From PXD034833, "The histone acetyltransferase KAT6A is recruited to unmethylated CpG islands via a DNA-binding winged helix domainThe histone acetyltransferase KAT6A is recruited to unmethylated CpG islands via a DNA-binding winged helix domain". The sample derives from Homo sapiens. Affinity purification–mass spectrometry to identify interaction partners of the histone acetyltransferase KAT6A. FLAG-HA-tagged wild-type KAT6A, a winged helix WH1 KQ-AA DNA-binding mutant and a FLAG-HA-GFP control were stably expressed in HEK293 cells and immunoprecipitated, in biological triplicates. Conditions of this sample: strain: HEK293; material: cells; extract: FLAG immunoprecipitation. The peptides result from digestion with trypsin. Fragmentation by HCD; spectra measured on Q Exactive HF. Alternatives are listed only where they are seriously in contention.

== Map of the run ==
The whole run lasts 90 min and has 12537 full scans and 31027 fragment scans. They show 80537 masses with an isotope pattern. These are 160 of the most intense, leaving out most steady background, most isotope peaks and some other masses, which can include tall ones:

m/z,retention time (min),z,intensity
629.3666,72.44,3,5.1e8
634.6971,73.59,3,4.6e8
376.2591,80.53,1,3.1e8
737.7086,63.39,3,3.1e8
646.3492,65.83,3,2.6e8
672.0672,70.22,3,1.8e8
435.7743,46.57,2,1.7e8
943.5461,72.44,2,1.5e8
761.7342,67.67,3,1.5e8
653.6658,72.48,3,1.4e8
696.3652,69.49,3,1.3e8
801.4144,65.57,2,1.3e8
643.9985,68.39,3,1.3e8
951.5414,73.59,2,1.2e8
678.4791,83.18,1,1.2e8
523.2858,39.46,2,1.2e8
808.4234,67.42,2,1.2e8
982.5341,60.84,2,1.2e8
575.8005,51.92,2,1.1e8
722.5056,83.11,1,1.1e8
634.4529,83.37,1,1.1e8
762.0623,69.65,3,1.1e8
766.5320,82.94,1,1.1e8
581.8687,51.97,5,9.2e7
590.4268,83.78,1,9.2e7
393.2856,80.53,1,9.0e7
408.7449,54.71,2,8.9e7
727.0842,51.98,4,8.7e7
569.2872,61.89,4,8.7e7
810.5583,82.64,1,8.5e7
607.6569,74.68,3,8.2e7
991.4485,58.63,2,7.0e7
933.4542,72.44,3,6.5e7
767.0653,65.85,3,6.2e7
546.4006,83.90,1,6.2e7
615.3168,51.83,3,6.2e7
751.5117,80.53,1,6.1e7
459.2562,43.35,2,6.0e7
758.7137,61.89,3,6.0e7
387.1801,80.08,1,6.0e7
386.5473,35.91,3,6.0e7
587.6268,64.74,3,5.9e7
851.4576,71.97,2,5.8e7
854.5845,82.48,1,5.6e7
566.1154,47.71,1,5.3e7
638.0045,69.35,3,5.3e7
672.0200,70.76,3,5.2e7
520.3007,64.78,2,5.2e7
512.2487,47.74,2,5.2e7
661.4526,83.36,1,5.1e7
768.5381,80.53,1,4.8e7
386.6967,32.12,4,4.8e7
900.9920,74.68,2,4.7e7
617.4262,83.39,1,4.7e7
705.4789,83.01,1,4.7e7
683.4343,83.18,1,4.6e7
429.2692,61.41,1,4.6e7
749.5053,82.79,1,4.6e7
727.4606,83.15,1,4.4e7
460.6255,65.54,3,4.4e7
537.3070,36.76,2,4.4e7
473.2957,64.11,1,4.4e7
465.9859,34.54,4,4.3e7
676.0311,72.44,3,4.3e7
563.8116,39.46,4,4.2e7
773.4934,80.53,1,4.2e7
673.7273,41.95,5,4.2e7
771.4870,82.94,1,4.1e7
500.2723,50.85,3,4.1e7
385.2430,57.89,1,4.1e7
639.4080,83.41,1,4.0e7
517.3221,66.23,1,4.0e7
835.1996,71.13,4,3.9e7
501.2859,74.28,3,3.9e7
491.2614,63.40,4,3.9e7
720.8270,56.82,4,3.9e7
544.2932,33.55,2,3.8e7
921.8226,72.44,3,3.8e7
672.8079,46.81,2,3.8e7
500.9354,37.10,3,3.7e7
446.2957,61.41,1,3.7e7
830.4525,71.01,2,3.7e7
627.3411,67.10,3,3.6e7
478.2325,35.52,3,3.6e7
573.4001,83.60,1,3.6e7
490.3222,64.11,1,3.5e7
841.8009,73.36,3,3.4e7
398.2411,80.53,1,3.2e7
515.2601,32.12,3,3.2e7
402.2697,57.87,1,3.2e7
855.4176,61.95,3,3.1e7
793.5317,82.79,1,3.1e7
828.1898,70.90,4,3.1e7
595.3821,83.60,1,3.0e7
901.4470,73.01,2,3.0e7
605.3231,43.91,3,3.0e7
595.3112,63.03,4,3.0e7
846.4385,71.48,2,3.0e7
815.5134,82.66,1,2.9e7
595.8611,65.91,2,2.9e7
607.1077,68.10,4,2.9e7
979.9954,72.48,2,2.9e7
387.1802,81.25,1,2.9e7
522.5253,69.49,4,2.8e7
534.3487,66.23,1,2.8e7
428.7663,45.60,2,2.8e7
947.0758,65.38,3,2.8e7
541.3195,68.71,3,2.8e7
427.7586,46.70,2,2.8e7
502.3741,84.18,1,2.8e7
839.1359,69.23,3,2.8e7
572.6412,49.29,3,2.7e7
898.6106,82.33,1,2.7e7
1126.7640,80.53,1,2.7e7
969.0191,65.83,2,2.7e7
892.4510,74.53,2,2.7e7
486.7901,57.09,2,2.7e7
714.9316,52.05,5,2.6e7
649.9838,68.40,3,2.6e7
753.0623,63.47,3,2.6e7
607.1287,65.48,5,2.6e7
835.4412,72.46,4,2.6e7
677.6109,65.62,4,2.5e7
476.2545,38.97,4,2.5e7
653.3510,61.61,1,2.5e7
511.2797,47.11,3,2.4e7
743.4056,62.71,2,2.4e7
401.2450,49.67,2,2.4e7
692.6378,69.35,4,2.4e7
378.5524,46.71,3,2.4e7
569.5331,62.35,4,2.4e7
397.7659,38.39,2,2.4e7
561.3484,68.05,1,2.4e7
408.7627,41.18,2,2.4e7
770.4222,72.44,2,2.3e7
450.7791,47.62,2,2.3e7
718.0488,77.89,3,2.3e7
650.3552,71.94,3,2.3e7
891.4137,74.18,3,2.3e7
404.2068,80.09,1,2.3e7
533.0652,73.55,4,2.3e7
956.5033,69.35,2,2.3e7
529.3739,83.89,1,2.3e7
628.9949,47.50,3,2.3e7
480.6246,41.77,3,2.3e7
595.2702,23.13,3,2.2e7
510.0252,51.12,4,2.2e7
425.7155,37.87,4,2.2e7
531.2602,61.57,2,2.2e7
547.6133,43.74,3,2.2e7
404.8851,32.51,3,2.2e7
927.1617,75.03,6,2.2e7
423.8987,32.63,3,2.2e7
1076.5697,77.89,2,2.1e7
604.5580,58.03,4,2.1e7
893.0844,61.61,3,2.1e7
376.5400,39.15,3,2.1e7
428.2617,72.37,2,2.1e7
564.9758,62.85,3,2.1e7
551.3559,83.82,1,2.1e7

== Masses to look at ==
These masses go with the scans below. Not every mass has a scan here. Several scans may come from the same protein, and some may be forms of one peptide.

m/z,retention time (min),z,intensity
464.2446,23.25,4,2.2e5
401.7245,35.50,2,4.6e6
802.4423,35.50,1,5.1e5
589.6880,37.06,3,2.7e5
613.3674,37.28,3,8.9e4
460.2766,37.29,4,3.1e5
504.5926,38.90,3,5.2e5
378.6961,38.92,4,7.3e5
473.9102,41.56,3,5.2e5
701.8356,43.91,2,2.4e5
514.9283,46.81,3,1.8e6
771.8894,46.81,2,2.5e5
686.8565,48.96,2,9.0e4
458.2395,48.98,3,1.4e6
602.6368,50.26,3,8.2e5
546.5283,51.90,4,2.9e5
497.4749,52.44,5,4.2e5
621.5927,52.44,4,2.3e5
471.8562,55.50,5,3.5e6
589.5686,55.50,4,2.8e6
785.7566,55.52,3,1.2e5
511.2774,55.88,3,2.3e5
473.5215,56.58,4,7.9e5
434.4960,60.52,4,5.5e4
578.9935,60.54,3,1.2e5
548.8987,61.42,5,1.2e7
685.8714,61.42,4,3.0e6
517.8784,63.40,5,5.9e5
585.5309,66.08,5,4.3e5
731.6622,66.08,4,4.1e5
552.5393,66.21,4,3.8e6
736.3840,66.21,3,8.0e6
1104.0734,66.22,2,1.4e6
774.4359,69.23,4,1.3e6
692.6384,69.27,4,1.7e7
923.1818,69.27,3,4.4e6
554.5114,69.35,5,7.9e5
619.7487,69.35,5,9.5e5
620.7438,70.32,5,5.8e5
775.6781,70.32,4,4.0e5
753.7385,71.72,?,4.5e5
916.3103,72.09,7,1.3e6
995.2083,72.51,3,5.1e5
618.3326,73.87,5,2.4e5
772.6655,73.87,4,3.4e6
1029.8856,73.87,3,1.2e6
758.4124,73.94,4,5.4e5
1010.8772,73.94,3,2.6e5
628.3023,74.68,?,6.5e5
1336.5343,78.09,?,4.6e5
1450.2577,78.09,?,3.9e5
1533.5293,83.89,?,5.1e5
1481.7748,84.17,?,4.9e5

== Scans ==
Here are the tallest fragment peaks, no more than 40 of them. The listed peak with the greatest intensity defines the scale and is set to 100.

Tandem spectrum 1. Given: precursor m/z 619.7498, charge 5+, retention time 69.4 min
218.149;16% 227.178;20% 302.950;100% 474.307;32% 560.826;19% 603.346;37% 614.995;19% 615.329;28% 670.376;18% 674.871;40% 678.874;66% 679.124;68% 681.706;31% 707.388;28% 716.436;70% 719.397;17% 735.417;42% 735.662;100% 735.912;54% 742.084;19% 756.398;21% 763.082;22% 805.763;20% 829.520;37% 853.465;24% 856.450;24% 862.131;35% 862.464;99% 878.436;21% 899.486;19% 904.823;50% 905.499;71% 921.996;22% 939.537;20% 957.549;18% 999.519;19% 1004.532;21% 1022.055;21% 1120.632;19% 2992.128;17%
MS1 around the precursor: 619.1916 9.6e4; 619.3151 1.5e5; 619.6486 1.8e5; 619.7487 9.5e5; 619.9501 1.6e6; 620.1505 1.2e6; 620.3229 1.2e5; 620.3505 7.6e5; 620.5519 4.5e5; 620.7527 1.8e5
Suggested sequence: GVIIKGLEEITVHNKDEVYQILEKGAAK
Match confidence: 0.90
Other candidates: none close
Peaks accounted for: {"218.149": "y2", "474.307": "y5", "560.826": "y10(2+)", "603.346": "y6", "614.995": "y16(3+)", "615.329": "y16(3+) 13C", "681.706": "y18(3+)", "716.436": "y7", "719.397": "y19(3+)", "829.520": "y8", "853.465": "y15(2+)", "862.131": "y23(3+)", "862.464": "y23(3+) 13C", "904.823": "y24(3+)", "921.996": "y16(2+)", "1022.055": "y18(2+)", "1120.632": "y10"}

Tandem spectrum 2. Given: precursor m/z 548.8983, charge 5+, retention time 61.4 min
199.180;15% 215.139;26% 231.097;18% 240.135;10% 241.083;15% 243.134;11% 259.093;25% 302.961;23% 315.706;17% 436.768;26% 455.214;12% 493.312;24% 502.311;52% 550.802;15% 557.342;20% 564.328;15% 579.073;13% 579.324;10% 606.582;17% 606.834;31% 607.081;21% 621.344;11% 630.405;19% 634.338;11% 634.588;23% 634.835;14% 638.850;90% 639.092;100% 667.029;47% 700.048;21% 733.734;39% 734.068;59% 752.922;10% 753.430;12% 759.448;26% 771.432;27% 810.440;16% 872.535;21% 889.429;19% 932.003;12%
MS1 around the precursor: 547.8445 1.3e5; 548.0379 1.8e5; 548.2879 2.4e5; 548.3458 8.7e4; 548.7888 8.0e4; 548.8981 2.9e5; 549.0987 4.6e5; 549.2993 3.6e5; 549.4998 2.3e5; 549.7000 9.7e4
Suggested sequence: GLEEITVHNKDEVYQILEKGAAKR
Match confidence: 0.99
Other candidates: none close
Peaks accounted for: {"315.706": "y6(2+)", "436.768": "y8(2+)", "493.312": "y9(2+)", "502.311": "y5", "557.342": "y10(2+)", "621.344": "y16(3+)", "630.405": "y6", "667.029": "y17(3+)", "700.048": "y18(3+)", "733.734": "y19(3+)", "734.068": "y19(3+) 13C", "752.922": "y13(2+)", "753.430": "y13(2+) 13C", "759.448": "y7", "771.432": "y20(3+)", "810.440": "y14(2+)", "872.535": "y8"}

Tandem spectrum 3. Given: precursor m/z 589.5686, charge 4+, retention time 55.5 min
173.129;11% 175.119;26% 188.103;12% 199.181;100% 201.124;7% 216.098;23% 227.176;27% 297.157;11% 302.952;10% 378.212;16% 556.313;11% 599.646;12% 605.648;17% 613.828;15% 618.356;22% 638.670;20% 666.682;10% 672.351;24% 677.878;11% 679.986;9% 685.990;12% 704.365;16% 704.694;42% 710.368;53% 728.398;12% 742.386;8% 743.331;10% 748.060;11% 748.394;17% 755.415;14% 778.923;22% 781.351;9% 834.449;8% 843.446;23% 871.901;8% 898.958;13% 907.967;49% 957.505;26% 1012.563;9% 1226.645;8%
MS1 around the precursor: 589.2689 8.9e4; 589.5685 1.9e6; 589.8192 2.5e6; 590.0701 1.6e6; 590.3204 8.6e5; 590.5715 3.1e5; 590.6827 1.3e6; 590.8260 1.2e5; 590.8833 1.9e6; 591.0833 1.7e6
Suggested sequence: LLNTVEETTKDVSGLHSKLDR
Match confidence: 0.99
Other candidates: none close
Peaks accounted for: {"173.129": "int(TV-CO)", "175.119": "y1", "188.103": "int(NT-CO)", "199.181": "a2", "201.124": "int(TV)", "216.098": "int(NT)", "227.176": "b2", "378.212": "y6(2+)", "556.313": "y10(2+)", "605.648": "y16(3+)", "613.828": "y11(2+)", "618.356": "y5", "638.670": "y17(3+)", "672.351": "b12(2+)", "677.878": "y12(2+)", "710.368": "y19(3+)", "728.398": "y13(2+)", "748.060": "y20(3+)", "748.394": "y20(3+) 13C", "755.415": "y6", "778.923": "y14(2+)", "843.446": "y15(2+)", "898.958": "y16-H2O(2+)", "907.967": "y16(2+)", "957.505": "y17(2+)", "1012.563": "y9", "1226.645": "y11"}

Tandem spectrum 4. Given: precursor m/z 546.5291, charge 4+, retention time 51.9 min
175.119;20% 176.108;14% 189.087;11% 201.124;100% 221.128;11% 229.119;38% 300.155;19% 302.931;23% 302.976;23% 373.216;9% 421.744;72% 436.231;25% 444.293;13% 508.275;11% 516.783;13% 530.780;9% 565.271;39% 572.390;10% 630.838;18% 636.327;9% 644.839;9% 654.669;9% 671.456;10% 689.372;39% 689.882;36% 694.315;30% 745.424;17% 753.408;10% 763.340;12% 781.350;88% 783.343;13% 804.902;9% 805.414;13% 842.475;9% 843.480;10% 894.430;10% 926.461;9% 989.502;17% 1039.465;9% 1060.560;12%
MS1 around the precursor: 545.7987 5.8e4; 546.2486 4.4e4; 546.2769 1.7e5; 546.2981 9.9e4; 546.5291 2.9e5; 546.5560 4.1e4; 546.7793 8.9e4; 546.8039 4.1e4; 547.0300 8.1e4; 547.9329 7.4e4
Suggested sequence: DLAAAREKNGVYISEENFR with an M+1 precursor
Match confidence: 0.90
Other candidates: none close
Peaks accounted for: {"175.119": "y1", "201.124": "a2", "229.119": "b2", "300.155": "b3", "436.231": "y3", "565.271": "y4", "636.327": "b12-NH3(2+)", "644.839": "b12(2+)", "694.315": "y5", "763.340": "y6-H2O", "781.350": "y6", "894.430": "y7"}

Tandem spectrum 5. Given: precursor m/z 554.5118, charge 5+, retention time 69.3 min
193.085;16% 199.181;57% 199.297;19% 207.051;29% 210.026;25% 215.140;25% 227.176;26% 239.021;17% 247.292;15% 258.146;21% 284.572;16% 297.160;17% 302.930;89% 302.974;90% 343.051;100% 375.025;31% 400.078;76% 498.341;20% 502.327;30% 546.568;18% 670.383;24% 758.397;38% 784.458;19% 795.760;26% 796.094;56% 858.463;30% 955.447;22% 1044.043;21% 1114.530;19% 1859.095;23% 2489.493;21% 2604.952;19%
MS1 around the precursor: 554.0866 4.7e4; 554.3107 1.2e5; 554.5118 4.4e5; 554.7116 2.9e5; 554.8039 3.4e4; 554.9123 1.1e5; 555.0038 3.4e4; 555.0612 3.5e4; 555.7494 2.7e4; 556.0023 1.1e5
Suggested sequence: GVIIKGLEEITVHNKDEVYQILEK with an M+1 precursor
Match confidence: 0.60
Other candidates: none close
Peaks accounted for: {"258.146": "y2-H2O", "502.327": "y4", "758.397": "y12(2+)", "795.760": "y20(3+)", "796.094": "y20(3+) 13C", "858.463": "y14(2+)", "1044.043": "y17(2+)"}

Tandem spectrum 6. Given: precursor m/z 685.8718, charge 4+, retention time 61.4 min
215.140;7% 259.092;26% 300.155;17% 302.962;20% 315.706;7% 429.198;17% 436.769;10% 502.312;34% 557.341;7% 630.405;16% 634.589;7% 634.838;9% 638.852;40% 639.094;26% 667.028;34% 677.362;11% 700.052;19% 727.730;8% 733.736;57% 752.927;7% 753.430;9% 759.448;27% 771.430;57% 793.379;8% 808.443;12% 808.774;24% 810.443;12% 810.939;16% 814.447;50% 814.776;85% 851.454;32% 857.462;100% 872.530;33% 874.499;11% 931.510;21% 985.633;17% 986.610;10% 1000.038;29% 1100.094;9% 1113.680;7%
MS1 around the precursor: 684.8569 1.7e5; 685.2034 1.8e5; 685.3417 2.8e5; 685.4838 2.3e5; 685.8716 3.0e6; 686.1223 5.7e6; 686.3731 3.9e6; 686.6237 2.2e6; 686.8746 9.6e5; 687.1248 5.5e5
The same neutral mass as scan 2, in a different charge state and at about the same time. Shared peaks include that scan's y8(2+), y10(2+), y13(2+), y14(2+), y17(3+), y18(3+), y19(3+) and y20(3+).
Suggested sequence: GLEEITVHNKDEVYQILEKGAAKR
Match confidence: 0.99
Other candidates: none close
Peaks accounted for: {"215.140": "int(IT)", "259.092": "int(EE)", "300.155": "b3", "315.706": "y6(2+)", "429.198": "b4", "436.769": "y8(2+)", "502.312": "y5", "557.341": "y10(2+)", "630.405": "y6", "667.028": "y17(3+)", "700.052": "y18(3+)", "733.736": "y19(3+)", "752.927": "y13(2+)", "753.430": "y13(2+) 13C", "759.448": "y7", "771.430": "y20(3+)", "810.443": "y14(2+)", "810.939": "y14(2+) 13C", "814.447": "y21(3+)", "814.776": "y21(3+) 13C", "857.462": "y22(3+)", "872.530": "y8", "874.499": "y15(2+)", "931.510": "y16(2+)", "1000.038": "y17(2+)", "1100.094": "y19(2+)", "1113.680": "y10"}

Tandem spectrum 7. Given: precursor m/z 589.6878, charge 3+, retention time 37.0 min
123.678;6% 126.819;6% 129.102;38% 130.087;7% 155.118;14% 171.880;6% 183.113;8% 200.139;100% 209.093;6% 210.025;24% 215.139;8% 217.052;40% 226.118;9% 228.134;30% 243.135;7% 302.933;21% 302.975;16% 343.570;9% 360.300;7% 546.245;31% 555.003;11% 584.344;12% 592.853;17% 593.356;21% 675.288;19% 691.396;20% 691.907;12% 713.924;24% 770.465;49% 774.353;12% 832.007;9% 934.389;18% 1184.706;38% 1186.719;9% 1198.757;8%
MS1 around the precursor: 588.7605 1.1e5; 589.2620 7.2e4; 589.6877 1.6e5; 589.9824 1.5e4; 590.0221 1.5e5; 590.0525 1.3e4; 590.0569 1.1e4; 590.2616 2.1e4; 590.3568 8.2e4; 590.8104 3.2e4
Suggested sequence: NILNKPEVNQKLTKK
Match confidence: 0.60
Other candidates: none close
Peaks accounted for: {"129.102": "y1-H2O", "130.087": "y1-NH3", "200.139": "a2", "215.139": "int(LT)", "228.134": "b2", "584.344": "y10-NH3(2+)", "592.853": "y10(2+)", "593.356": "y10(2+) 13C", "713.924": "y12(2+)", "770.465": "y13(2+)", "1184.706": "y10"}
Looks chimeric with: LEC[+57.0215]VEPNC[+57.0215]R, charge 2, m/z 588.76; its peaks: b2 243.135, y4 546.245, y5 675.288, y6 774.353, y7 934.389

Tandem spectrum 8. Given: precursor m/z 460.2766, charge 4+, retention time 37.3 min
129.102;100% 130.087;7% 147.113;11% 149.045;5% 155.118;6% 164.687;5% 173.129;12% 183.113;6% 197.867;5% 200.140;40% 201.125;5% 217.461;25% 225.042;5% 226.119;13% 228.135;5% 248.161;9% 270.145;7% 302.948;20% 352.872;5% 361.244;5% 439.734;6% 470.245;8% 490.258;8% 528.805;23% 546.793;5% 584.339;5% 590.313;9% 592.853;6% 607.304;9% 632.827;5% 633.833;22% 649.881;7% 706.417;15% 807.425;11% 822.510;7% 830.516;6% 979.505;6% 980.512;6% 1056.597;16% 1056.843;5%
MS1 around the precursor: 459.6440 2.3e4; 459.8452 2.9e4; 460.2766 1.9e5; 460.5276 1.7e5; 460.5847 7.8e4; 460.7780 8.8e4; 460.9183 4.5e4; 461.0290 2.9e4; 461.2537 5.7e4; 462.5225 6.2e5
Suggested sequence: AKNILNKPEVNQKLTK
Match confidence: 0.99
Other candidates: none close
Peaks accounted for: {"129.102": "y1-H2O", "130.087": "y1-NH3", "147.113": "y1", "183.113": "b2-NH3", "200.140": "b2", "248.161": "y2", "352.872": "y9(3+)", "361.244": "y3", "528.805": "y9(2+)", "584.339": "y10-NH3(2+)", "592.853": "y10(2+)", "649.881": "y11(2+)", "706.417": "y12(2+)", "830.516": "y7", "1056.597": "y9"}

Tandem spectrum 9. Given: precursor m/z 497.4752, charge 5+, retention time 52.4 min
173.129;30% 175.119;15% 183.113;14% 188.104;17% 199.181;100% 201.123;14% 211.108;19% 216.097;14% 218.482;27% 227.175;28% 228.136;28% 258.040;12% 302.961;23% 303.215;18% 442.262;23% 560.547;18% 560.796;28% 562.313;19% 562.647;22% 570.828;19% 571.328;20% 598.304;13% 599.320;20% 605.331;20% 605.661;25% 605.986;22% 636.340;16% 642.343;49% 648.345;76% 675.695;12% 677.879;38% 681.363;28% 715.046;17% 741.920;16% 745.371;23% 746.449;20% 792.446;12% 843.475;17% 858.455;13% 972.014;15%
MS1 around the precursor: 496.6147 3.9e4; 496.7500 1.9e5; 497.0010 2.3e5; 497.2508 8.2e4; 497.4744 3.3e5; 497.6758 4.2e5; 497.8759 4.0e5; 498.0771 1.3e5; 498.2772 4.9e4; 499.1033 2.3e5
Relative to scan 3, the neutral mass is about 128.09 Da heavier. The peaks in common include that scan's b2. Shifted by that mass, divided by the ion's charge: that scan's y1 to 303.215 (y2 here), y5 to 746.449 (y6 here), y11(2+) to 677.879 (y12(2+) here), y12(2+) to 741.920 (y13(2+) here), y13(2+) to 792.446 (y14(2+) here).
Suggested sequence: LLNTVEETTKDVSGLHSKLDRK
Match confidence: 0.99
Other candidates: none close
Peaks accounted for: {"173.129": "int(TV-CO)", "183.113": "int(TV-H2O)", "188.104": "int(NT-CO)", "199.181": "a2", "201.123": "int(TV)", "216.097": "int(NT)", "227.175": "b2", "228.136": "int(LN)", "303.215": "y2", "442.262": "b4", "562.313": "y15(3+)", "562.647": "y15(3+) 13C", "570.828": "y10(2+)", "571.328": "y10(2+) 13C", "605.331": "y16(3+)", "605.661": "y16(3+) 13C", "648.345": "y17(3+)", "677.879": "y12(2+)", "681.363": "y18(3+)", "715.046": "y19(3+)", "741.920": "y13(2+)", "746.449": "y6", "792.446": "y14(2+)", "972.014": "y17(2+)"}

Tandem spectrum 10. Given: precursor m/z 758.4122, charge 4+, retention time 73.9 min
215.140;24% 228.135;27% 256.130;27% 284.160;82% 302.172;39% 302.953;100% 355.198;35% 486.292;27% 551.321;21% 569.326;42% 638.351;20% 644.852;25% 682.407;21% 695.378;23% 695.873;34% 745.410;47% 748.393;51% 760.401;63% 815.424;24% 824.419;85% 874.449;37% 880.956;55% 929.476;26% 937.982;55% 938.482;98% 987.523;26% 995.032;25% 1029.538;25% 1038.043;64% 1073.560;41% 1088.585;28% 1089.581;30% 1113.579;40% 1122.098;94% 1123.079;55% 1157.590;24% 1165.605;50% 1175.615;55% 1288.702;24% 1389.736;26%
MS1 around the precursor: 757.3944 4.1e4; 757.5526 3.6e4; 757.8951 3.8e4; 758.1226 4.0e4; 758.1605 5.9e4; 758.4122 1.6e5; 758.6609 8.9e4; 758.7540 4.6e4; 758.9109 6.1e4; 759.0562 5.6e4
Suggested sequence: TSIIATISPASLNLEETLSTLEYAHRAK with an M+1 precursor
Match confidence: 0.99
Other candidates: none close
Peaks accounted for: {"215.140": "int(TI)", "228.135": "int(LN)", "256.130": "int(SPA)", "284.160": "b3-H2O", "302.172": "b3", "486.292": "b5", "569.326": "b6-H2O", "644.852": "y11(2+)", "682.407": "b7-H2O", "695.378": "y12(2+)", "695.873": "y12(2+) 13C", "745.410": "y6", "748.393": "y20(3+)", "815.424": "y14-H2O(2+)", "824.419": "y14(2+)", "874.449": "y7", "880.956": "y15(2+)", "929.476": "y16-NH3(2+)", "937.982": "y16(2+)", "938.482": "y16(2+) 13C", "1029.538": "y18-NH3(2+)", "1038.043": "y18(2+)", "1073.560": "y19(2+)", "1088.585": "y9", "1089.581": "y9 13C", "1113.579": "y20-NH3(2+)", "1122.098": "y20(2+)", "1165.605": "y21(2+)", "1175.615": "y10", "1288.702": "y11", "1389.736": "y12"}

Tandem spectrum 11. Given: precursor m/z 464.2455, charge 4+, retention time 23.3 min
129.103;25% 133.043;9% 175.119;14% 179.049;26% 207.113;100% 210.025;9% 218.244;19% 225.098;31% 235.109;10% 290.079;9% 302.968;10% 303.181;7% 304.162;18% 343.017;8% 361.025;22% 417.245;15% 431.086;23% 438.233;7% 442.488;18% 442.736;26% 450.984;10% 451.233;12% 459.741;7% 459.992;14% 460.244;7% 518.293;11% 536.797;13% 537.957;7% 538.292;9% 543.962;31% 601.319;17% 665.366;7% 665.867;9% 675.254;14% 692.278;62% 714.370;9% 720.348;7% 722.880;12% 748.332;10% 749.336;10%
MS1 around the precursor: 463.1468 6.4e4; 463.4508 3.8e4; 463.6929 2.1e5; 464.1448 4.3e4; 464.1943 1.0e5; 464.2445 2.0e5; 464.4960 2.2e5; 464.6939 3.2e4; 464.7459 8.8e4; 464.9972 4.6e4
Suggested sequence: SHGKDKENRGINTLER
Match confidence: 0.99
Other candidates: none close
Peaks accounted for: {"175.119": "y1", "225.098": "b2", "304.162": "y2", "417.245": "y3", "442.488": "y15(4+)", "442.736": "y15(4+) 13C", "459.741": "parent-H2O(4+)", "459.992": "parent-NH3(4+)", "460.244": "parent-NH3(4+) 13C", "518.293": "y4", "536.797": "y9(2+)", "543.962": "y14(3+)", "601.319": "y10(2+)", "665.366": "y11(2+)", "665.867": "y11(2+) 13C", "714.370": "y12-NH3(2+)", "722.880": "y12(2+)"}

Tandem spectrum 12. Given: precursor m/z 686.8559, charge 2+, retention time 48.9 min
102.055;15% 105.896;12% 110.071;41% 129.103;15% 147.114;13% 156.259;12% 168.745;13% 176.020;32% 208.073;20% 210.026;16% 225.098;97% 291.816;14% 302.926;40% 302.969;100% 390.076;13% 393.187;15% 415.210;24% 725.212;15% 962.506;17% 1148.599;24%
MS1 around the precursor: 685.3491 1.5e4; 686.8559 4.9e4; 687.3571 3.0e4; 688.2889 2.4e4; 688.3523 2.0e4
Suggested sequence: SHSVFSVTIHMK
Match confidence: 0.90
Other candidates: none close
Peaks accounted for: {"110.071": "H immonium", "129.103": "y1-H2O", "147.114": "y1", "225.098": "b2", "393.187": "b4-H2O", "415.210": "y3", "962.506": "y8", "1148.599": "y10"}

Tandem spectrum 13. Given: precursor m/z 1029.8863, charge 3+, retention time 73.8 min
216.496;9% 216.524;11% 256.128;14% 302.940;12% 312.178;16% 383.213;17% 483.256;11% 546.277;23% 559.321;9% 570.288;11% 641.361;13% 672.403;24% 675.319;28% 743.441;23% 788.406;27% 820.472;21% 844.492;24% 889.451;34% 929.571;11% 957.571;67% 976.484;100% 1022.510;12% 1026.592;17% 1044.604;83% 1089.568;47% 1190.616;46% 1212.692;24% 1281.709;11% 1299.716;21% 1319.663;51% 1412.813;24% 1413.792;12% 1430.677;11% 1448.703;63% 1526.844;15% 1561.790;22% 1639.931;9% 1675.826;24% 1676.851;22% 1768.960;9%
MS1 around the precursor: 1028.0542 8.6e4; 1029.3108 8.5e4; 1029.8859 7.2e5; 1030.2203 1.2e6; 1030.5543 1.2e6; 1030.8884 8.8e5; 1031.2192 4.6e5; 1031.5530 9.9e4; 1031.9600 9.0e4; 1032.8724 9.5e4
Suggested sequence: TRTSIIATISPASLNLEETLSTLEYAHR
Match confidence: 0.99
Other candidates: none close
Peaks accounted for: {"256.128": "int(SPA)", "312.178": "y2", "383.213": "y3", "483.256": "int(PASLN)", "546.277": "y4", "559.321": "b5", "641.361": "b13-H2O(2+)", "672.403": "b6", "675.319": "y5", "743.441": "b7", "788.406": "y6", "820.472": "b16(2+)", "844.492": "b8", "889.451": "y7", "929.571": "a9", "957.571": "b9", "976.484": "y8", "1022.510": "y18(2+)", "1026.592": "b10-H2O", "1044.604": "b10", "1089.568": "y9", "1190.616": "y10", "1212.692": "b12", "1281.709": "b13-H2O", "1299.716": "b13", "1319.663": "y11", "1412.813": "b14", "1430.677": "y12-H2O", "1448.703": "y12", "1526.844": "b15", "1561.790": "y13", "1639.931": "b16", "1675.826": "y14", "1768.960": "b17"}

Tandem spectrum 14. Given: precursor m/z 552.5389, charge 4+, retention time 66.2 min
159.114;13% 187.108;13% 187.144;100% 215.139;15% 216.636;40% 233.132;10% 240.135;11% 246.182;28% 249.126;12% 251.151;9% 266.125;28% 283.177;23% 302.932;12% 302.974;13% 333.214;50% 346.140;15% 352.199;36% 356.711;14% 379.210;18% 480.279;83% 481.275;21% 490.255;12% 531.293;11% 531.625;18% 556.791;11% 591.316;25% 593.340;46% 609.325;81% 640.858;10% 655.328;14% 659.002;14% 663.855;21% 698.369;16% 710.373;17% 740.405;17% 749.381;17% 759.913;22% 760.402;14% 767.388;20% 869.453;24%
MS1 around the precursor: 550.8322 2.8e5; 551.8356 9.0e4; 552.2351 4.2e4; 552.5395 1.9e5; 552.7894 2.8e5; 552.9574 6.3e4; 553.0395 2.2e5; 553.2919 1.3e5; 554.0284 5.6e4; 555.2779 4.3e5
Suggested sequence: TLHQIFEKLTDNGTEFSVK
Match confidence: 0.99
Other candidates: none close
Peaks accounted for: {"159.114": "int(SV-CO)", "187.108": "int(SV)", "187.144": "a2", "215.139": "b2", "246.182": "y2", "251.151": "int(LH)", "266.125": "int(HQ)", "333.214": "y3", "352.199": "b3", "379.210": "int(LHQ)", "480.279": "y4", "591.316": "y5-H2O", "593.340": "b5", "609.325": "y5", "663.855": "b11(2+)", "710.373": "y6", "740.405": "b6", "749.381": "b13(2+)", "767.388": "y7", "869.453": "b7"}

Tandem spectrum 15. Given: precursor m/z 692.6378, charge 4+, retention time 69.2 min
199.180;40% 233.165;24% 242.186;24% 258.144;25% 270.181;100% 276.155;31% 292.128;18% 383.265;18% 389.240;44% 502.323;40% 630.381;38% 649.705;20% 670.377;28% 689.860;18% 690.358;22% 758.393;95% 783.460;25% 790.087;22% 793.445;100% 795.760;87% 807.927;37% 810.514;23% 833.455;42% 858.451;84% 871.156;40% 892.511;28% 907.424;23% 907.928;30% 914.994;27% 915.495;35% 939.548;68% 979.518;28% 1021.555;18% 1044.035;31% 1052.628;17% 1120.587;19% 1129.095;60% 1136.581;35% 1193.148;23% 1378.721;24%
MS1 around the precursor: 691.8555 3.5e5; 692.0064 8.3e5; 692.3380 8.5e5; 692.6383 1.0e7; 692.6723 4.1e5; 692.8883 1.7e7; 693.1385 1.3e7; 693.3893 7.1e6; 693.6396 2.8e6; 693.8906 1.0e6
Against scan 1, the neutral mass is about 327.19 Da lighter. Shifted by that mass, divided by the ion's charge: scan 1's y6 to 276.155 (y2 here), y7 to 389.240 (y3 here), y8 to 502.323 (y4 here), y10 to 793.445 (y6 here), y15(2+) to 689.860 (y11(2+) here).
Suggested sequence: GVIIKGLEEITVHNKDEVYQILEK
Match confidence: 0.99
Other candidates: none close
Peaks accounted for: {"242.186": "a3", "258.144": "y2-H2O", "270.181": "b3", "276.155": "y2", "292.128": "int(YQ)", "383.265": "b4", "389.240": "y3", "502.323": "y4", "630.381": "y5", "689.860": "y11(2+)", "690.358": "y11(2+) 13C", "758.393": "y12(2+)", "793.445": "y6", "795.760": "y20(3+)", "807.927": "y13(2+)", "810.514": "b8", "833.455": "y21(3+)", "858.451": "y14(2+)", "871.156": "y22(3+)", "892.511": "y7", "914.994": "y15(2+)", "915.495": "y15(2+) 13C", "939.548": "b9", "979.518": "y16(2+)", "1021.555": "y8", "1044.035": "y17(2+)", "1052.628": "b10", "1129.095": "y19(2+)", "1136.581": "y9", "1378.721": "y11"}

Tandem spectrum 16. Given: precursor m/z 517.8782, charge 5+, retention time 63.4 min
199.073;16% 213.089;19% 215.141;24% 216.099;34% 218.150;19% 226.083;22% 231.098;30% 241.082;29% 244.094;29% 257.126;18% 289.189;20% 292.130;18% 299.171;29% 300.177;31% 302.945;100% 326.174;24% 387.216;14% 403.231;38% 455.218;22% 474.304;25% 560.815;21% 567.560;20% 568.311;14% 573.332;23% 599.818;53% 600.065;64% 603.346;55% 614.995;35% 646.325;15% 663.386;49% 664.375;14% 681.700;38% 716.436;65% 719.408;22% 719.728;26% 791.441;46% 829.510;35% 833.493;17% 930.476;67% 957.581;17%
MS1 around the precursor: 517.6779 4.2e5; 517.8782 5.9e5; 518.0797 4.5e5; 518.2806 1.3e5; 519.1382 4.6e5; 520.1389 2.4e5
Suggested sequence: GLEEITVHNKDEVYQILEKGAAK with an M+1 precursor
Match confidence: 0.95
Other candidates: none close
Peaks accounted for: {"218.150": "y2", "289.189": "y3", "474.304": "y5", "560.815": "y10(2+)", "603.346": "y6", "614.995": "y16(3+)", "681.700": "y18(3+)", "716.436": "y7", "719.408": "y19(3+)", "829.510": "y8", "957.581": "y9"}

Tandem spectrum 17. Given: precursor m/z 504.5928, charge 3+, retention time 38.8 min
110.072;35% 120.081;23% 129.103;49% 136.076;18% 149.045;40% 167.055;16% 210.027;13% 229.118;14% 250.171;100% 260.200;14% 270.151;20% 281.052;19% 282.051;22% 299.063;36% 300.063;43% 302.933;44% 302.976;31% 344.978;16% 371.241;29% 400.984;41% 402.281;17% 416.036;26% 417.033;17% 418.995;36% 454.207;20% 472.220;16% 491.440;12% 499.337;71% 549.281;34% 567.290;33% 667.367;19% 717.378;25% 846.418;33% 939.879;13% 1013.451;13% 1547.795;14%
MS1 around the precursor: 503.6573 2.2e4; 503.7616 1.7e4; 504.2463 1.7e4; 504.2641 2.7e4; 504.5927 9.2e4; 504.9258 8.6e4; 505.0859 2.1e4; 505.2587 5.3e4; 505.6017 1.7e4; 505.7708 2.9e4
Suggested sequence: ASAHSIVECDPVRK
Match confidence: 0.90
Other candidates: none close
Peaks accounted for: {"110.072": "H immonium", "129.103": "y1-H2O", "250.171": "y4(2+)", "402.281": "y3", "454.207": "b5", "499.337": "y4", "549.281": "b6-H2O", "567.290": "b6", "717.378": "y6", "846.418": "y7", "1013.451": "b10"}

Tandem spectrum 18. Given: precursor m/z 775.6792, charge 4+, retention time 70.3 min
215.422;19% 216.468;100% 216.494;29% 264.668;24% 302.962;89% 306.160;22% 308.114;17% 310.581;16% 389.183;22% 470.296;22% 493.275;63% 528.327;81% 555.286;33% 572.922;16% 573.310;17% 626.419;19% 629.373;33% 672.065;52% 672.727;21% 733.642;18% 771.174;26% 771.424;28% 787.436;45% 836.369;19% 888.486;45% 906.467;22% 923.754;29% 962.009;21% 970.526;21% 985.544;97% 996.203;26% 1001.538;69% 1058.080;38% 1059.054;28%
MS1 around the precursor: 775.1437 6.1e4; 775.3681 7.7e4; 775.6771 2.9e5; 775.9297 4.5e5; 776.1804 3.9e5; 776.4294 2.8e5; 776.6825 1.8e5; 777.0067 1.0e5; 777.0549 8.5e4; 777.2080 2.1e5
Suggested sequence: IGLTKLNC[+57.0215]FLEQDLKLDIPTGTTPQRK
Match confidence: 0.90
Other candidates: none close
Peaks accounted for: {"264.668": "y4(2+)", "470.296": "int(DLKL)", "493.275": "y9(2+)", "528.327": "y4", "626.419": "b6", "629.373": "y5", "771.174": "parent-H2O(4+)", "771.424": "parent-NH3(4+)", "787.436": "y7", "888.486": "y8", "962.009": "y17-NH3(2+)", "970.526": "y17(2+)", "985.544": "y9", "996.203": "y26(3+)", "1001.538": "b17(2+)", "1058.080": "b18(2+)"}

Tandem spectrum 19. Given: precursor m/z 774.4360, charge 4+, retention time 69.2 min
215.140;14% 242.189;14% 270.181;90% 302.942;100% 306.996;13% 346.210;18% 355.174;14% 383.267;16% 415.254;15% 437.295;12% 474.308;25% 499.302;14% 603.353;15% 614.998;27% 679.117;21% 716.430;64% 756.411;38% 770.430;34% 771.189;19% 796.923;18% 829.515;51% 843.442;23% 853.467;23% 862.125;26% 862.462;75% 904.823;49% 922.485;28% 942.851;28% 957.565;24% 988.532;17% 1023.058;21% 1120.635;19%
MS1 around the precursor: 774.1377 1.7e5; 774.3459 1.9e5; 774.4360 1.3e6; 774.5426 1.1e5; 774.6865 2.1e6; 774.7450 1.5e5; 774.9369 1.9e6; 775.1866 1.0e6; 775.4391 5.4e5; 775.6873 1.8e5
Same neutral mass as scan 1, at another charge and at about the same time. Shared peaks include that scan's y6, y7, y8, y10, y15(2+), y16(3+), y23(3+) and y24(3+).
Suggested sequence: GVIIKGLEEITVHNKDEVYQILEKGAAK
Match confidence: 0.90
Other candidates: none close
Peaks accounted for: {"215.140": "int(IT)", "242.189": "a3", "270.181": "b3", "346.210": "y4", "383.267": "b4", "415.254": "y8(2+)", "474.308": "y5", "603.353": "y6", "614.998": "y16(3+)", "716.430": "y7", "829.515": "y8", "853.467": "y15(2+)", "862.125": "y23(3+)", "862.462": "y23(3+) 13C", "904.823": "y24(3+)", "957.565": "y9", "1120.635": "y10"}

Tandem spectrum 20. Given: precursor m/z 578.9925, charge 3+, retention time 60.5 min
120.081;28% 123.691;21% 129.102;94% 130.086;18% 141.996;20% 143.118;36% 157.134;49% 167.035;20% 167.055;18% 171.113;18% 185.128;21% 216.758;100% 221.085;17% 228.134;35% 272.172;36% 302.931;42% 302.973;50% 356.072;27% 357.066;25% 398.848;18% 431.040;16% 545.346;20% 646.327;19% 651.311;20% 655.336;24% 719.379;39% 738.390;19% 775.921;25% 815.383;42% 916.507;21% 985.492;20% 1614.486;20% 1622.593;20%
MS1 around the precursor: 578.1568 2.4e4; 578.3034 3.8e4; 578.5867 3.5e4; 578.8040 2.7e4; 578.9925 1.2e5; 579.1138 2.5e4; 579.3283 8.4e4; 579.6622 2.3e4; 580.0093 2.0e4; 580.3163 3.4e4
Suggested sequence: ALIKEYTEEIERLK
Match confidence: 0.90
Other candidates: none close
Peaks accounted for: {"129.102": "y1-H2O", "130.086": "y1-NH3", "157.134": "a2", "185.128": "b2", "545.346": "y4", "646.327": "y10-H2O(2+)", "655.336": "y10(2+)", "719.379": "y11(2+)", "738.390": "b12(2+)", "775.921": "y12(2+)", "916.507": "y7"}

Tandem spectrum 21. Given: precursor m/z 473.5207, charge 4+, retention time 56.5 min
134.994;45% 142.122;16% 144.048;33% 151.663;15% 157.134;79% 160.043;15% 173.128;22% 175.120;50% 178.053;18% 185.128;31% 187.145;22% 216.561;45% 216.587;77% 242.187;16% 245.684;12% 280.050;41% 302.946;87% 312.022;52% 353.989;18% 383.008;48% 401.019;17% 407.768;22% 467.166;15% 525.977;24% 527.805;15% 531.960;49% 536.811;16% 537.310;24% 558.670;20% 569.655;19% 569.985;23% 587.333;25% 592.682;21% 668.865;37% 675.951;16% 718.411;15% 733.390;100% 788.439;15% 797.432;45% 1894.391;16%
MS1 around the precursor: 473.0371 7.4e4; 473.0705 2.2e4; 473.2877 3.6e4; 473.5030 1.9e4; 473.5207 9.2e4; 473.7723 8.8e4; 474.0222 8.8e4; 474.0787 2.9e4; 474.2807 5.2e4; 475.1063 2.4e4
Against scan 20, this peptide measures about 156.10 Da heavier. Recurring here: scan 20's b2. Shifted by that mass, divided by the ion's charge: that scan's y10(2+) to 733.390 (y11(2+) here), y11(2+) to 797.432 (y12(2+) here).
Suggested sequence: ALIKEYTEEIERLKR
Match confidence: 0.99
Other candidates: none close
Peaks accounted for: {"157.134": "a2", "175.120": "y1", "185.128": "b2", "242.187": "int(IK)", "407.768": "y6(2+)", "527.805": "y8-H2O(2+)", "531.960": "y12(3+)", "536.811": "y8(2+)", "569.655": "y13(3+)", "569.985": "y13(3+) 13C", "587.333": "y9(2+)", "668.865": "y10(2+)", "718.411": "b6", "733.390": "y11(2+)", "788.439": "y12-H2O(2+)", "797.432": "y12(2+)"}

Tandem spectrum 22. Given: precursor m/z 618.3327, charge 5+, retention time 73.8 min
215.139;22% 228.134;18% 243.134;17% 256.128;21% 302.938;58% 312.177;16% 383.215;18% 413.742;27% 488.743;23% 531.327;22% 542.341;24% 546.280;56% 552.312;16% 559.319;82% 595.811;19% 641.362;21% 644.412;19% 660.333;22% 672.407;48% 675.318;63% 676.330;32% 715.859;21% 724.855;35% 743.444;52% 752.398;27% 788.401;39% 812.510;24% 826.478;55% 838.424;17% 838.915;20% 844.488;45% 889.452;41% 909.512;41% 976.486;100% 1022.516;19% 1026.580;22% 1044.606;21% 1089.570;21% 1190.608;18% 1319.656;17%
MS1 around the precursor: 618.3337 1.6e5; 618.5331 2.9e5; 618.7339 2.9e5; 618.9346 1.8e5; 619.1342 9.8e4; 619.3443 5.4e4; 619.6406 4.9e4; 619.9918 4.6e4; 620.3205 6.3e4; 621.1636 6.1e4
Same neutral mass as scan 13, at another charge and at about the same time. Shared peaks include scan 13's y5, y6, y7, y8, y9, y10, y11 and y18(2+).
Suggested sequence: TRTSIIATISPASLNLEETLSTLEYAHR
Match confidence: 0.99
Other candidates: none close
Peaks accounted for: {"215.139": "int(TI)", "228.134": "int(LN)", "243.134": "int(LE)", "256.128": "int(SPA)", "312.177": "y2", "383.215": "y3", "413.742": "b8-H2O(2+)", "488.743": "y8(2+)", "531.327": "a5", "546.280": "y4", "559.319": "b5", "595.811": "y10(2+)", "641.362": "b13-H2O(2+)", "644.412": "a6", "660.333": "y11(2+)", "672.407": "b6", "675.318": "y5", "715.859": "y12-H2O(2+)", "724.855": "y12(2+)", "743.444": "b7", "788.401": "y6", "826.478": "b8-H2O", "838.424": "y14(2+)", "844.488": "b8", "889.452": "y7", "976.486": "y8", "1022.516": "y18(2+)", "1026.580": "b10-H2O", "1044.606": "b10", "1089.570": "y9", "1190.608": "y10", "1319.656": "y11"}

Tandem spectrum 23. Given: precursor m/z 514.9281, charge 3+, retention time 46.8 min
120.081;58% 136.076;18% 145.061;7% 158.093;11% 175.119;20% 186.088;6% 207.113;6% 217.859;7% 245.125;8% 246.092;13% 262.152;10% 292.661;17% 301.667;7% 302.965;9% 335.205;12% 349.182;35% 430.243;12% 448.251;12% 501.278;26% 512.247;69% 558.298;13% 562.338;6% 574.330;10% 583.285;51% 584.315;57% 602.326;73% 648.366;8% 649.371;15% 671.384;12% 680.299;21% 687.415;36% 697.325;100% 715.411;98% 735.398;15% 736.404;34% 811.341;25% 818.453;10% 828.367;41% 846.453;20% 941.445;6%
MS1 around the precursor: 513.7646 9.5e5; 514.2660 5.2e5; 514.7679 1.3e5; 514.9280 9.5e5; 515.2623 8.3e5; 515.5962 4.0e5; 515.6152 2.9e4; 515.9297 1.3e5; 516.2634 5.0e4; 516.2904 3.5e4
Suggested sequence: RTTAATLMNAYSSR
Match confidence: 0.99
Other candidates: none close
Peaks accounted for: {"136.076": "Y immonium", "158.093": "y1-NH3", "175.119": "y1", "186.088": "int(NA)", "207.113": "b4-NH3(2+)", "245.125": "y2-NH3", "246.092": "int(MN)", "262.152": "y2", "292.661": "b6-H2O(2+)", "301.667": "b6(2+)", "349.182": "y3", "430.243": "b4", "501.278": "b5", "512.247": "y4", "574.330": "a6", "583.285": "y5", "584.315": "b6-H2O", "602.326": "b6", "680.299": "y6-NH3", "687.415": "a7", "697.325": "y6", "715.411": "b7", "811.341": "y7-NH3", "818.453": "a8", "828.367": "y7", "846.453": "b8", "941.445": "y8"}

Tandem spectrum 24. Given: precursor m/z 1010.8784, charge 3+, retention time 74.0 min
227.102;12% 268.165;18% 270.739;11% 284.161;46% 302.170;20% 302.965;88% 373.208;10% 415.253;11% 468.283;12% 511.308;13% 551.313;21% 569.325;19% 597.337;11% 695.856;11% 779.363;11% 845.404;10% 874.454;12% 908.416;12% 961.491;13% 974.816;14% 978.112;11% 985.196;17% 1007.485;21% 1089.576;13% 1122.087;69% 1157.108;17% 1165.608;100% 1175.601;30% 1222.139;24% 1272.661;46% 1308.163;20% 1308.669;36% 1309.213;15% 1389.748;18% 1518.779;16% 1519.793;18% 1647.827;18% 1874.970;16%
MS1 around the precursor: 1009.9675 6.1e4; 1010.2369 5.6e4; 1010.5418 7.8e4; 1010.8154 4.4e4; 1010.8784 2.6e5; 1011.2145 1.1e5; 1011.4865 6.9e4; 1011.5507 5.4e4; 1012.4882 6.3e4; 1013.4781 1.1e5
Suggested sequence: TSIIATISPASLNLEETLSTLEYAHRAK with an M+1 precursor
Match confidence: 0.99
Other candidates: none close
Peaks accounted for: {"284.161": "b3-H2O", "302.170": "b3", "373.208": "y6(2+)", "415.253": "b4", "468.283": "b5-H2O", "511.308": "y4", "569.325": "b6-H2O", "874.454": "y7", "1122.087": "y20(2+)", "1157.108": "y21-NH3(2+)", "1165.608": "y21(2+)", "1175.601": "y10", "1222.139": "y22(2+)", "1272.661": "y23(2+)", "1308.163": "y24(2+)", "1308.669": "y24(2+) 13C", "1389.748": "y12", "1518.779": "y13", "1519.793": "y13 13C", "1647.827": "y14", "1874.970": "y16"}

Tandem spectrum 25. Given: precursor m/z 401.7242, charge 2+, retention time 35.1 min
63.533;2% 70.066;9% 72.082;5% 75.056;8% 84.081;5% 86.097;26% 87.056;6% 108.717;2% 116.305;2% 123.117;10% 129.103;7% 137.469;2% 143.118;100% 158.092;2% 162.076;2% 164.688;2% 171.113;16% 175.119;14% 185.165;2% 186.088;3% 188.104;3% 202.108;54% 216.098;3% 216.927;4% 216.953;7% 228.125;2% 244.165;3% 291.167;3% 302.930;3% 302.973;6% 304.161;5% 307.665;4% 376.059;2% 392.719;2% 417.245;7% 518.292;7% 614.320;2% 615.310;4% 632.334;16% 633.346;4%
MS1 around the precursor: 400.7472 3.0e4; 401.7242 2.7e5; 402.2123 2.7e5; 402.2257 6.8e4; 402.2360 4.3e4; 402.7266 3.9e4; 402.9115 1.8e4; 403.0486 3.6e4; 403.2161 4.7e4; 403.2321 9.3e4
Relative to scan 11, the neutral mass is about 1051.52 Da lighter. Shared peaks include scan 11's y1, y2, y3 and y4.
Suggested sequence: GINTLER
Match confidence: 0.99
Other candidates: none close
Peaks accounted for: {"86.097": "L/I immonium", "87.056": "N immonium", "143.118": "a2", "158.092": "y1-NH3", "171.113": "b2", "175.119": "y1", "188.104": "int(NT-CO)", "216.098": "int(NT)", "304.161": "y2", "307.665": "y5-H2O(2+)", "392.719": "parent-H2O(2+)", "417.245": "y3", "518.292": "y4", "614.320": "y5-H2O", "615.310": "y5-NH3", "632.334": "y5"}

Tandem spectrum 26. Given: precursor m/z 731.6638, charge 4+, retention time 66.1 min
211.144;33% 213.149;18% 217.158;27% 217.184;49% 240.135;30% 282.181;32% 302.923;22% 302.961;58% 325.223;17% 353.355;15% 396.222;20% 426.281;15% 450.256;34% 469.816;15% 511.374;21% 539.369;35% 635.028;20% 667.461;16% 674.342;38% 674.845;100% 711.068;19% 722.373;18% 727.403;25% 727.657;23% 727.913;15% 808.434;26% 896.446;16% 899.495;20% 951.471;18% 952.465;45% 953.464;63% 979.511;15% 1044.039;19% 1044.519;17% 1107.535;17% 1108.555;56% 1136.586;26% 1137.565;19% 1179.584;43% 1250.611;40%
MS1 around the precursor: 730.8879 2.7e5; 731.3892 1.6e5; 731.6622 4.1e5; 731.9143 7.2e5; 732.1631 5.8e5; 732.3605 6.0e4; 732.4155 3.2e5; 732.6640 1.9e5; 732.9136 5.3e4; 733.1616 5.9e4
Compared with scan 15, the neutral mass is about 156.10 Da heavier. Shared peaks include scan 15's y9, y16(2+) and y17(2+). Moved by the same mass: that scan's b3 to 426.281 (b4 here), b4 to 539.369 (b5 here).
Suggested sequence: RGVIIKGLEEITVHNKDEVYQILEK
Match confidence: 0.90
Other candidates: none close
Peaks accounted for: {"426.281": "b4", "511.374": "a5", "539.369": "b5", "635.028": "b17(3+)", "667.461": "b6", "711.068": "b19(3+)", "727.403": "parent-NH3(4+)", "727.657": "parent-NH3(4+) 13C", "727.913": "parent-NH3(4+) 13C2", "979.511": "y16(2+)", "1044.039": "y17(2+)", "1136.586": "y9"}

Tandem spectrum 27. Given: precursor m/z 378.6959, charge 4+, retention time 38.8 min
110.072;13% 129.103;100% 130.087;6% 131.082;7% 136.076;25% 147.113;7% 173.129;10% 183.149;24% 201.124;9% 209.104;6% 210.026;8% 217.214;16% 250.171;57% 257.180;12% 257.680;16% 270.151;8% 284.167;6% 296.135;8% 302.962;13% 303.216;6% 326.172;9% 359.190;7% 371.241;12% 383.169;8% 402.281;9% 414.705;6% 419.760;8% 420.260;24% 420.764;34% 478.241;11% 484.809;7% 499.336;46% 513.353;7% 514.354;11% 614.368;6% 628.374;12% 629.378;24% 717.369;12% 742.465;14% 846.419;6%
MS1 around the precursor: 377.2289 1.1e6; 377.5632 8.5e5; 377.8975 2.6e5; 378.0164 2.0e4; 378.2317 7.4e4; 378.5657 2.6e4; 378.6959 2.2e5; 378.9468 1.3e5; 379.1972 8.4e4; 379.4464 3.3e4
Same neutral mass as scan 17, at another charge and at about the same time. Shared peaks include scan 17's y3, y4, y4(2+), y6 and y7.
Suggested sequence: ASAHSIVECDPVRK
Match confidence: 0.99
Other candidates: none close
Peaks accounted for: {"110.072": "H immonium", "129.103": "y1-H2O", "130.087": "y1-NH3", "131.082": "a2", "147.113": "y1", "250.171": "y4(2+)", "296.135": "int(SAH)", "303.216": "y2", "359.190": "y6(2+)", "383.169": "int(SAHS)", "402.281": "y3", "414.705": "y7-H2O(2+)", "499.336": "y4", "614.368": "y5", "717.369": "y6", "846.419": "y7"}

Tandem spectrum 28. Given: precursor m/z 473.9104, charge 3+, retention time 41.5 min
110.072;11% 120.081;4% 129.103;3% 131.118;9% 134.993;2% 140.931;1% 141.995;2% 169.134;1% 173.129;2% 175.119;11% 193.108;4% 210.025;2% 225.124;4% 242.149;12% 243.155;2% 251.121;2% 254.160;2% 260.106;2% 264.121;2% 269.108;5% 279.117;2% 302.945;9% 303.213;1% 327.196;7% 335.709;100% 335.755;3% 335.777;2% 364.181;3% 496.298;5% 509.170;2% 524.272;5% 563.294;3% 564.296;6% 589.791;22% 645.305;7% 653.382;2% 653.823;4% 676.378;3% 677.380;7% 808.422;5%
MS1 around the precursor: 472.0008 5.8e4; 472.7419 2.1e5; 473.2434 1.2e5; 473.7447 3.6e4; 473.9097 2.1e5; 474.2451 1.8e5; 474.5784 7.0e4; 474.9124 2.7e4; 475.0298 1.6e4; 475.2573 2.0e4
Suggested sequence: LQMFDDPRNKR
Match confidence: 0.99
Other candidates: none close
Peaks accounted for: {"120.081": "F immonium", "175.119": "y1", "225.124": "b2-NH3", "242.149": "b2", "243.155": "b2 13C", "251.121": "int(MF-CO)", "254.160": "int(PR)", "260.106": "int(QM)", "279.117": "int(MF)", "303.213": "y2", "327.196": "y5-NH3(2+)", "335.709": "y5(2+)", "496.298": "int(PRNK)", "509.170": "int(MFDD)", "524.272": "y8(2+)", "589.791": "y9(2+)", "645.305": "y10-NH3(2+)", "653.382": "y5-NH3", "653.823": "y10(2+)"}

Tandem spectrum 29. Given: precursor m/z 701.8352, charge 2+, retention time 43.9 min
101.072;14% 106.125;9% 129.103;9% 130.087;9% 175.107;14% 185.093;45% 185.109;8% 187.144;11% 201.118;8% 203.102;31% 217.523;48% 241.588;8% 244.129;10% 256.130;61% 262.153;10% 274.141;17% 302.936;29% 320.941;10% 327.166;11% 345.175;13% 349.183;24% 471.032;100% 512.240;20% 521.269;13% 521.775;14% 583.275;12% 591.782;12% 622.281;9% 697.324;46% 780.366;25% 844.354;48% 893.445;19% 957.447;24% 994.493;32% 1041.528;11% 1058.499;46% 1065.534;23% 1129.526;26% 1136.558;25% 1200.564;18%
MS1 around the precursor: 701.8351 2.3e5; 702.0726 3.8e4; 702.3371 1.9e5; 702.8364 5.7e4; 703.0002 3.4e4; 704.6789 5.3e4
Against scan 23, this peptide measures about 140.11 Da lighter. The peaks in common include scan 23's y2, y3, y4, y5 and y6.
Suggested sequence: TTAATLM[+15.9949]NAYSSR
Match confidence: 0.99
Other candidates: none close
Peaks accounted for: {"175.107": "a2", "185.093": "b2-H2O", "203.102": "b2", "244.129": "int(TAA)", "256.130": "b3-H2O", "262.153": "y2", "274.141": "b3", "327.166": "b4-H2O", "345.175": "b4", "349.183": "y3", "512.240": "y4", "583.275": "y5", "591.782": "y11-H2O(2+)", "697.324": "y6", "780.366": "y7-CH4SO", "844.354": "y7", "893.445": "y8-CH4SO", "957.447": "y8", "994.493": "y9-CH4SO", "1058.499": "y9", "1065.534": "y10-CH4SO", "1129.526": "y10", "1136.558": "y11-CH4SO", "1200.564": "y11"}

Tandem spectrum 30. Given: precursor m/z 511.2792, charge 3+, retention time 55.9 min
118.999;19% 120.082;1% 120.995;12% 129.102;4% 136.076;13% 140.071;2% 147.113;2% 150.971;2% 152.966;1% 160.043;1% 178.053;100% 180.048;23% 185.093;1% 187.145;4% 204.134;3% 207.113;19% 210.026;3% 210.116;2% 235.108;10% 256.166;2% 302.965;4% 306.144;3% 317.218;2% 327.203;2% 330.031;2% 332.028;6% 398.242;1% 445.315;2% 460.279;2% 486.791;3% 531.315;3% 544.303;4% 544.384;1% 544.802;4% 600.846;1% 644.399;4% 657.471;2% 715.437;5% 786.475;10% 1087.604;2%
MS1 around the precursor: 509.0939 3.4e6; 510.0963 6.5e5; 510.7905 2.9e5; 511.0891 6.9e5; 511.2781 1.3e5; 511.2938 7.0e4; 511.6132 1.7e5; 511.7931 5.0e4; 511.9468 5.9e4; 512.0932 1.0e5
Suggested sequence: ETTIDGEELVKIGK
Match confidence: 0.90
Other candidates: none close
Peaks accounted for: {"129.102": "y1-H2O", "147.113": "y1", "204.134": "y2", "317.218": "y3", "445.315": "y4", "486.791": "y9(2+)", "544.303": "y10(2+)", "544.384": "y5", "544.802": "y10(2+) 13C", "600.846": "y11(2+)", "657.471": "y6", "1087.604": "y10"}

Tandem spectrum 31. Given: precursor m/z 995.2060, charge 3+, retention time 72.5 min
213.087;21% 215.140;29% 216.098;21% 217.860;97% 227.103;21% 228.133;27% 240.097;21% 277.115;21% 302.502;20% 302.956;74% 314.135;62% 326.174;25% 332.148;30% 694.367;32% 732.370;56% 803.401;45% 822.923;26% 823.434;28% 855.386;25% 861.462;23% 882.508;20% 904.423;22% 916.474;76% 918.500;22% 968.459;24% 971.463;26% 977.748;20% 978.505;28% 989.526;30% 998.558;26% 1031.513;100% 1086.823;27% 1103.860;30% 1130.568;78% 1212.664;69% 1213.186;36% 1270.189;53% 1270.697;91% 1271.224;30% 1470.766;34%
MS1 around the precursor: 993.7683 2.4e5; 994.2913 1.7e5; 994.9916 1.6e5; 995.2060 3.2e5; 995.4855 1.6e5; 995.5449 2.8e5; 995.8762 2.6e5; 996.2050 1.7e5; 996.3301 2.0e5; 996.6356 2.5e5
Suggested sequence: ETTIDGEELVKIGKLNLVDLAGSENIGR
Match confidence: 0.90
Other candidates: none close
Peaks accounted for: {"213.087": "b2-H2O", "215.140": "int(TI)", "216.098": "int(AGS)", "228.133": "int(LN)", "314.135": "b3-H2O", "332.148": "b3", "732.370": "y7", "803.401": "y8", "916.474": "y9", "918.500": "b17-H2O(2+)", "989.526": "parent-NH3(3+)", "1031.513": "y10", "1130.568": "y11", "1212.664": "y23(2+)", "1270.189": "y24(2+)", "1270.697": "y24(2+) 13C", "1470.766": "y14"}

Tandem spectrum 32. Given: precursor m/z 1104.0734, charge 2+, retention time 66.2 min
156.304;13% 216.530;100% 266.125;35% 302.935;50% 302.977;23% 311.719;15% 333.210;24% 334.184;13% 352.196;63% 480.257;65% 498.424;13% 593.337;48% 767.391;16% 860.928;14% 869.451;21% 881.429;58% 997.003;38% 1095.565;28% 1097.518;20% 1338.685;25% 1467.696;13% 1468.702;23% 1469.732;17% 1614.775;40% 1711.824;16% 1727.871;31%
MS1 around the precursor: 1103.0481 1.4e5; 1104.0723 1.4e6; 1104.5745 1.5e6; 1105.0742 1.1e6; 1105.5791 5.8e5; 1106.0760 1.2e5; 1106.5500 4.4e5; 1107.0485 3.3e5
The same neutral mass as scan 14, in a different charge state and at about the same time. Recurring here: scan 14's b3, b5, b7, y3 and y7.
Suggested sequence: TLHQIFEKLTDNGTEFSVK
Match confidence: 0.99
Other candidates: none close
Peaks accounted for: {"266.125": "int(HQ)", "333.210": "y3", "334.184": "b3-H2O", "352.196": "b3", "480.257": "b4", "593.337": "b5", "767.391": "y7", "869.451": "b7", "881.429": "y8", "997.003": "y17(2+)", "1095.565": "parent-NH3(2+)", "1097.518": "y10", "1338.685": "y12", "1614.775": "y14", "1727.871": "b15"}

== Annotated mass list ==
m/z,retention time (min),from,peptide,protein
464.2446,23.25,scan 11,SHGKDKENRGINTLER,KIF11
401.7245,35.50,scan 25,GINTLER,KIF11
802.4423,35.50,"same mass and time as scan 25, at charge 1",GINTLER,KIF11
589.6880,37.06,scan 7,NILNKPEVNQKLTKK (uncertain),"KIF11, if the peptide is right"
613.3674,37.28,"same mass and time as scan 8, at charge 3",AKNILNKPEVNQKLTK,KIF11
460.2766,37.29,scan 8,AKNILNKPEVNQKLTK,KIF11
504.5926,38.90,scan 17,ASAHSIVECDPVRK,KIF11
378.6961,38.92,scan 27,ASAHSIVECDPVRK,KIF11
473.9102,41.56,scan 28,LQMFDDPRNKR,KIF11
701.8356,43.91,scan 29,TTAATLM[+15.9949]NAYSSR,KIF11
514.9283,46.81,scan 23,RTTAATLMNAYSSR,KIF11
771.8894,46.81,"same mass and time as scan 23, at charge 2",RTTAATLMNAYSSR,KIF11
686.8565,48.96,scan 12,SHSVFSVTIHMK,KIF11
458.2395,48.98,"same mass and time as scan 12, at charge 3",SHSVFSVTIHMK,KIF11
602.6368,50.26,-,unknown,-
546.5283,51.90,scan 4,DLAAAREKNGVYISEENFR with an M+1 precursor,KIF11
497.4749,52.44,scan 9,LLNTVEETTKDVSGLHSKLDRK,KIF11
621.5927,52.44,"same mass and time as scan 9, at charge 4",LLNTVEETTKDVSGLHSKLDRK,KIF11
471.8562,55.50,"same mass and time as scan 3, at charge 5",LLNTVEETTKDVSGLHSKLDR,KIF11
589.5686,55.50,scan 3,LLNTVEETTKDVSGLHSKLDR,KIF11
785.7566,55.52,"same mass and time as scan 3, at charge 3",LLNTVEETTKDVSGLHSKLDR,KIF11
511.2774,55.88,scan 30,ETTIDGEELVKIGK,KIF11
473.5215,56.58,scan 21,ALIKEYTEEIERLKR,KIF11
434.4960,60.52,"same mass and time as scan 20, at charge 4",ALIKEYTEEIERLK,KIF11
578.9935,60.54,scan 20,ALIKEYTEEIERLK,KIF11
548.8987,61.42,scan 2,GLEEITVHNKDEVYQILEKGAAKR,KIF11
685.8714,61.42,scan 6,GLEEITVHNKDEVYQILEKGAAKR,KIF11
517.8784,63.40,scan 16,GLEEITVHNKDEVYQILEKGAAK with an M+1 precursor,KIF11
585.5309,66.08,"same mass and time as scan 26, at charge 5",RGVIIKGLEEITVHNKDEVYQILEK,KIF11
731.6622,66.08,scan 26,RGVIIKGLEEITVHNKDEVYQILEK,KIF11
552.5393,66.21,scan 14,TLHQIFEKLTDNGTEFSVK,KIF11
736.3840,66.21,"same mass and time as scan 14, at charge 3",TLHQIFEKLTDNGTEFSVK,KIF11
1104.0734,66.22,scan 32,TLHQIFEKLTDNGTEFSVK,KIF11
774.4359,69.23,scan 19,GVIIKGLEEITVHNKDEVYQILEKGAAK,KIF11
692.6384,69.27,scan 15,GVIIKGLEEITVHNKDEVYQILEK,KIF11
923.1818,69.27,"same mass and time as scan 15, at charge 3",GVIIKGLEEITVHNKDEVYQILEK,KIF11
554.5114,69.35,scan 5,GVIIKGLEEITVHNKDEVYQILEK with an M+1 precursor (uncertain),"KIF11, if the peptide is right"
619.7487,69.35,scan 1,GVIIKGLEEITVHNKDEVYQILEKGAAK,KIF11
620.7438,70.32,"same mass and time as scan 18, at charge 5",IGLTKLNC[+57.0215]FLEQDLKLDIPTGTTPQRK,KIF11
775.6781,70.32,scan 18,IGLTKLNC[+57.0215]FLEQDLKLDIPTGTTPQRK,KIF11
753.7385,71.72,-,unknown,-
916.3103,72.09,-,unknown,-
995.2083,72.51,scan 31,ETTIDGEELVKIGKLNLVDLAGSENIGR,KIF11
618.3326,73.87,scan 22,TRTSIIATISPASLNLEETLSTLEYAHR,KIF11
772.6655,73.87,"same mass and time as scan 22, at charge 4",TRTSIIATISPASLNLEETLSTLEYAHR,KIF11
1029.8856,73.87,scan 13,TRTSIIATISPASLNLEETLSTLEYAHR,KIF11
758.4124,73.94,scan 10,TSIIATISPASLNLEETLSTLEYAHRAK with an M+1 precursor,KIF11
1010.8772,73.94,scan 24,TSIIATISPASLNLEETLSTLEYAHRAK with an M+1 precursor,KIF11
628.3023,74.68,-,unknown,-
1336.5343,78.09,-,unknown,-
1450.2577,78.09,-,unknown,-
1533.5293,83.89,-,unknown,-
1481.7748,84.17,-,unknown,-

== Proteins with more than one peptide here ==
- Scans 1, 2, 3, 4, 6, 8, 9, 10, 11, 12, 13, 14, 15, 16, 17, 18, 19, 20, 21, 22, 23, 24, 25, 26, 27, 28, 29, 30, 31 and 32: 24 peptides of Kinesin-like protein KIF11 (KIF11, P52732). These scans cover residues 35-48, 139-157, 182-274, 328-371, 373-406, 499-520, 904-930 and 1017-1032 of its 1056 residues. Scans 5 and 7 may belong here too.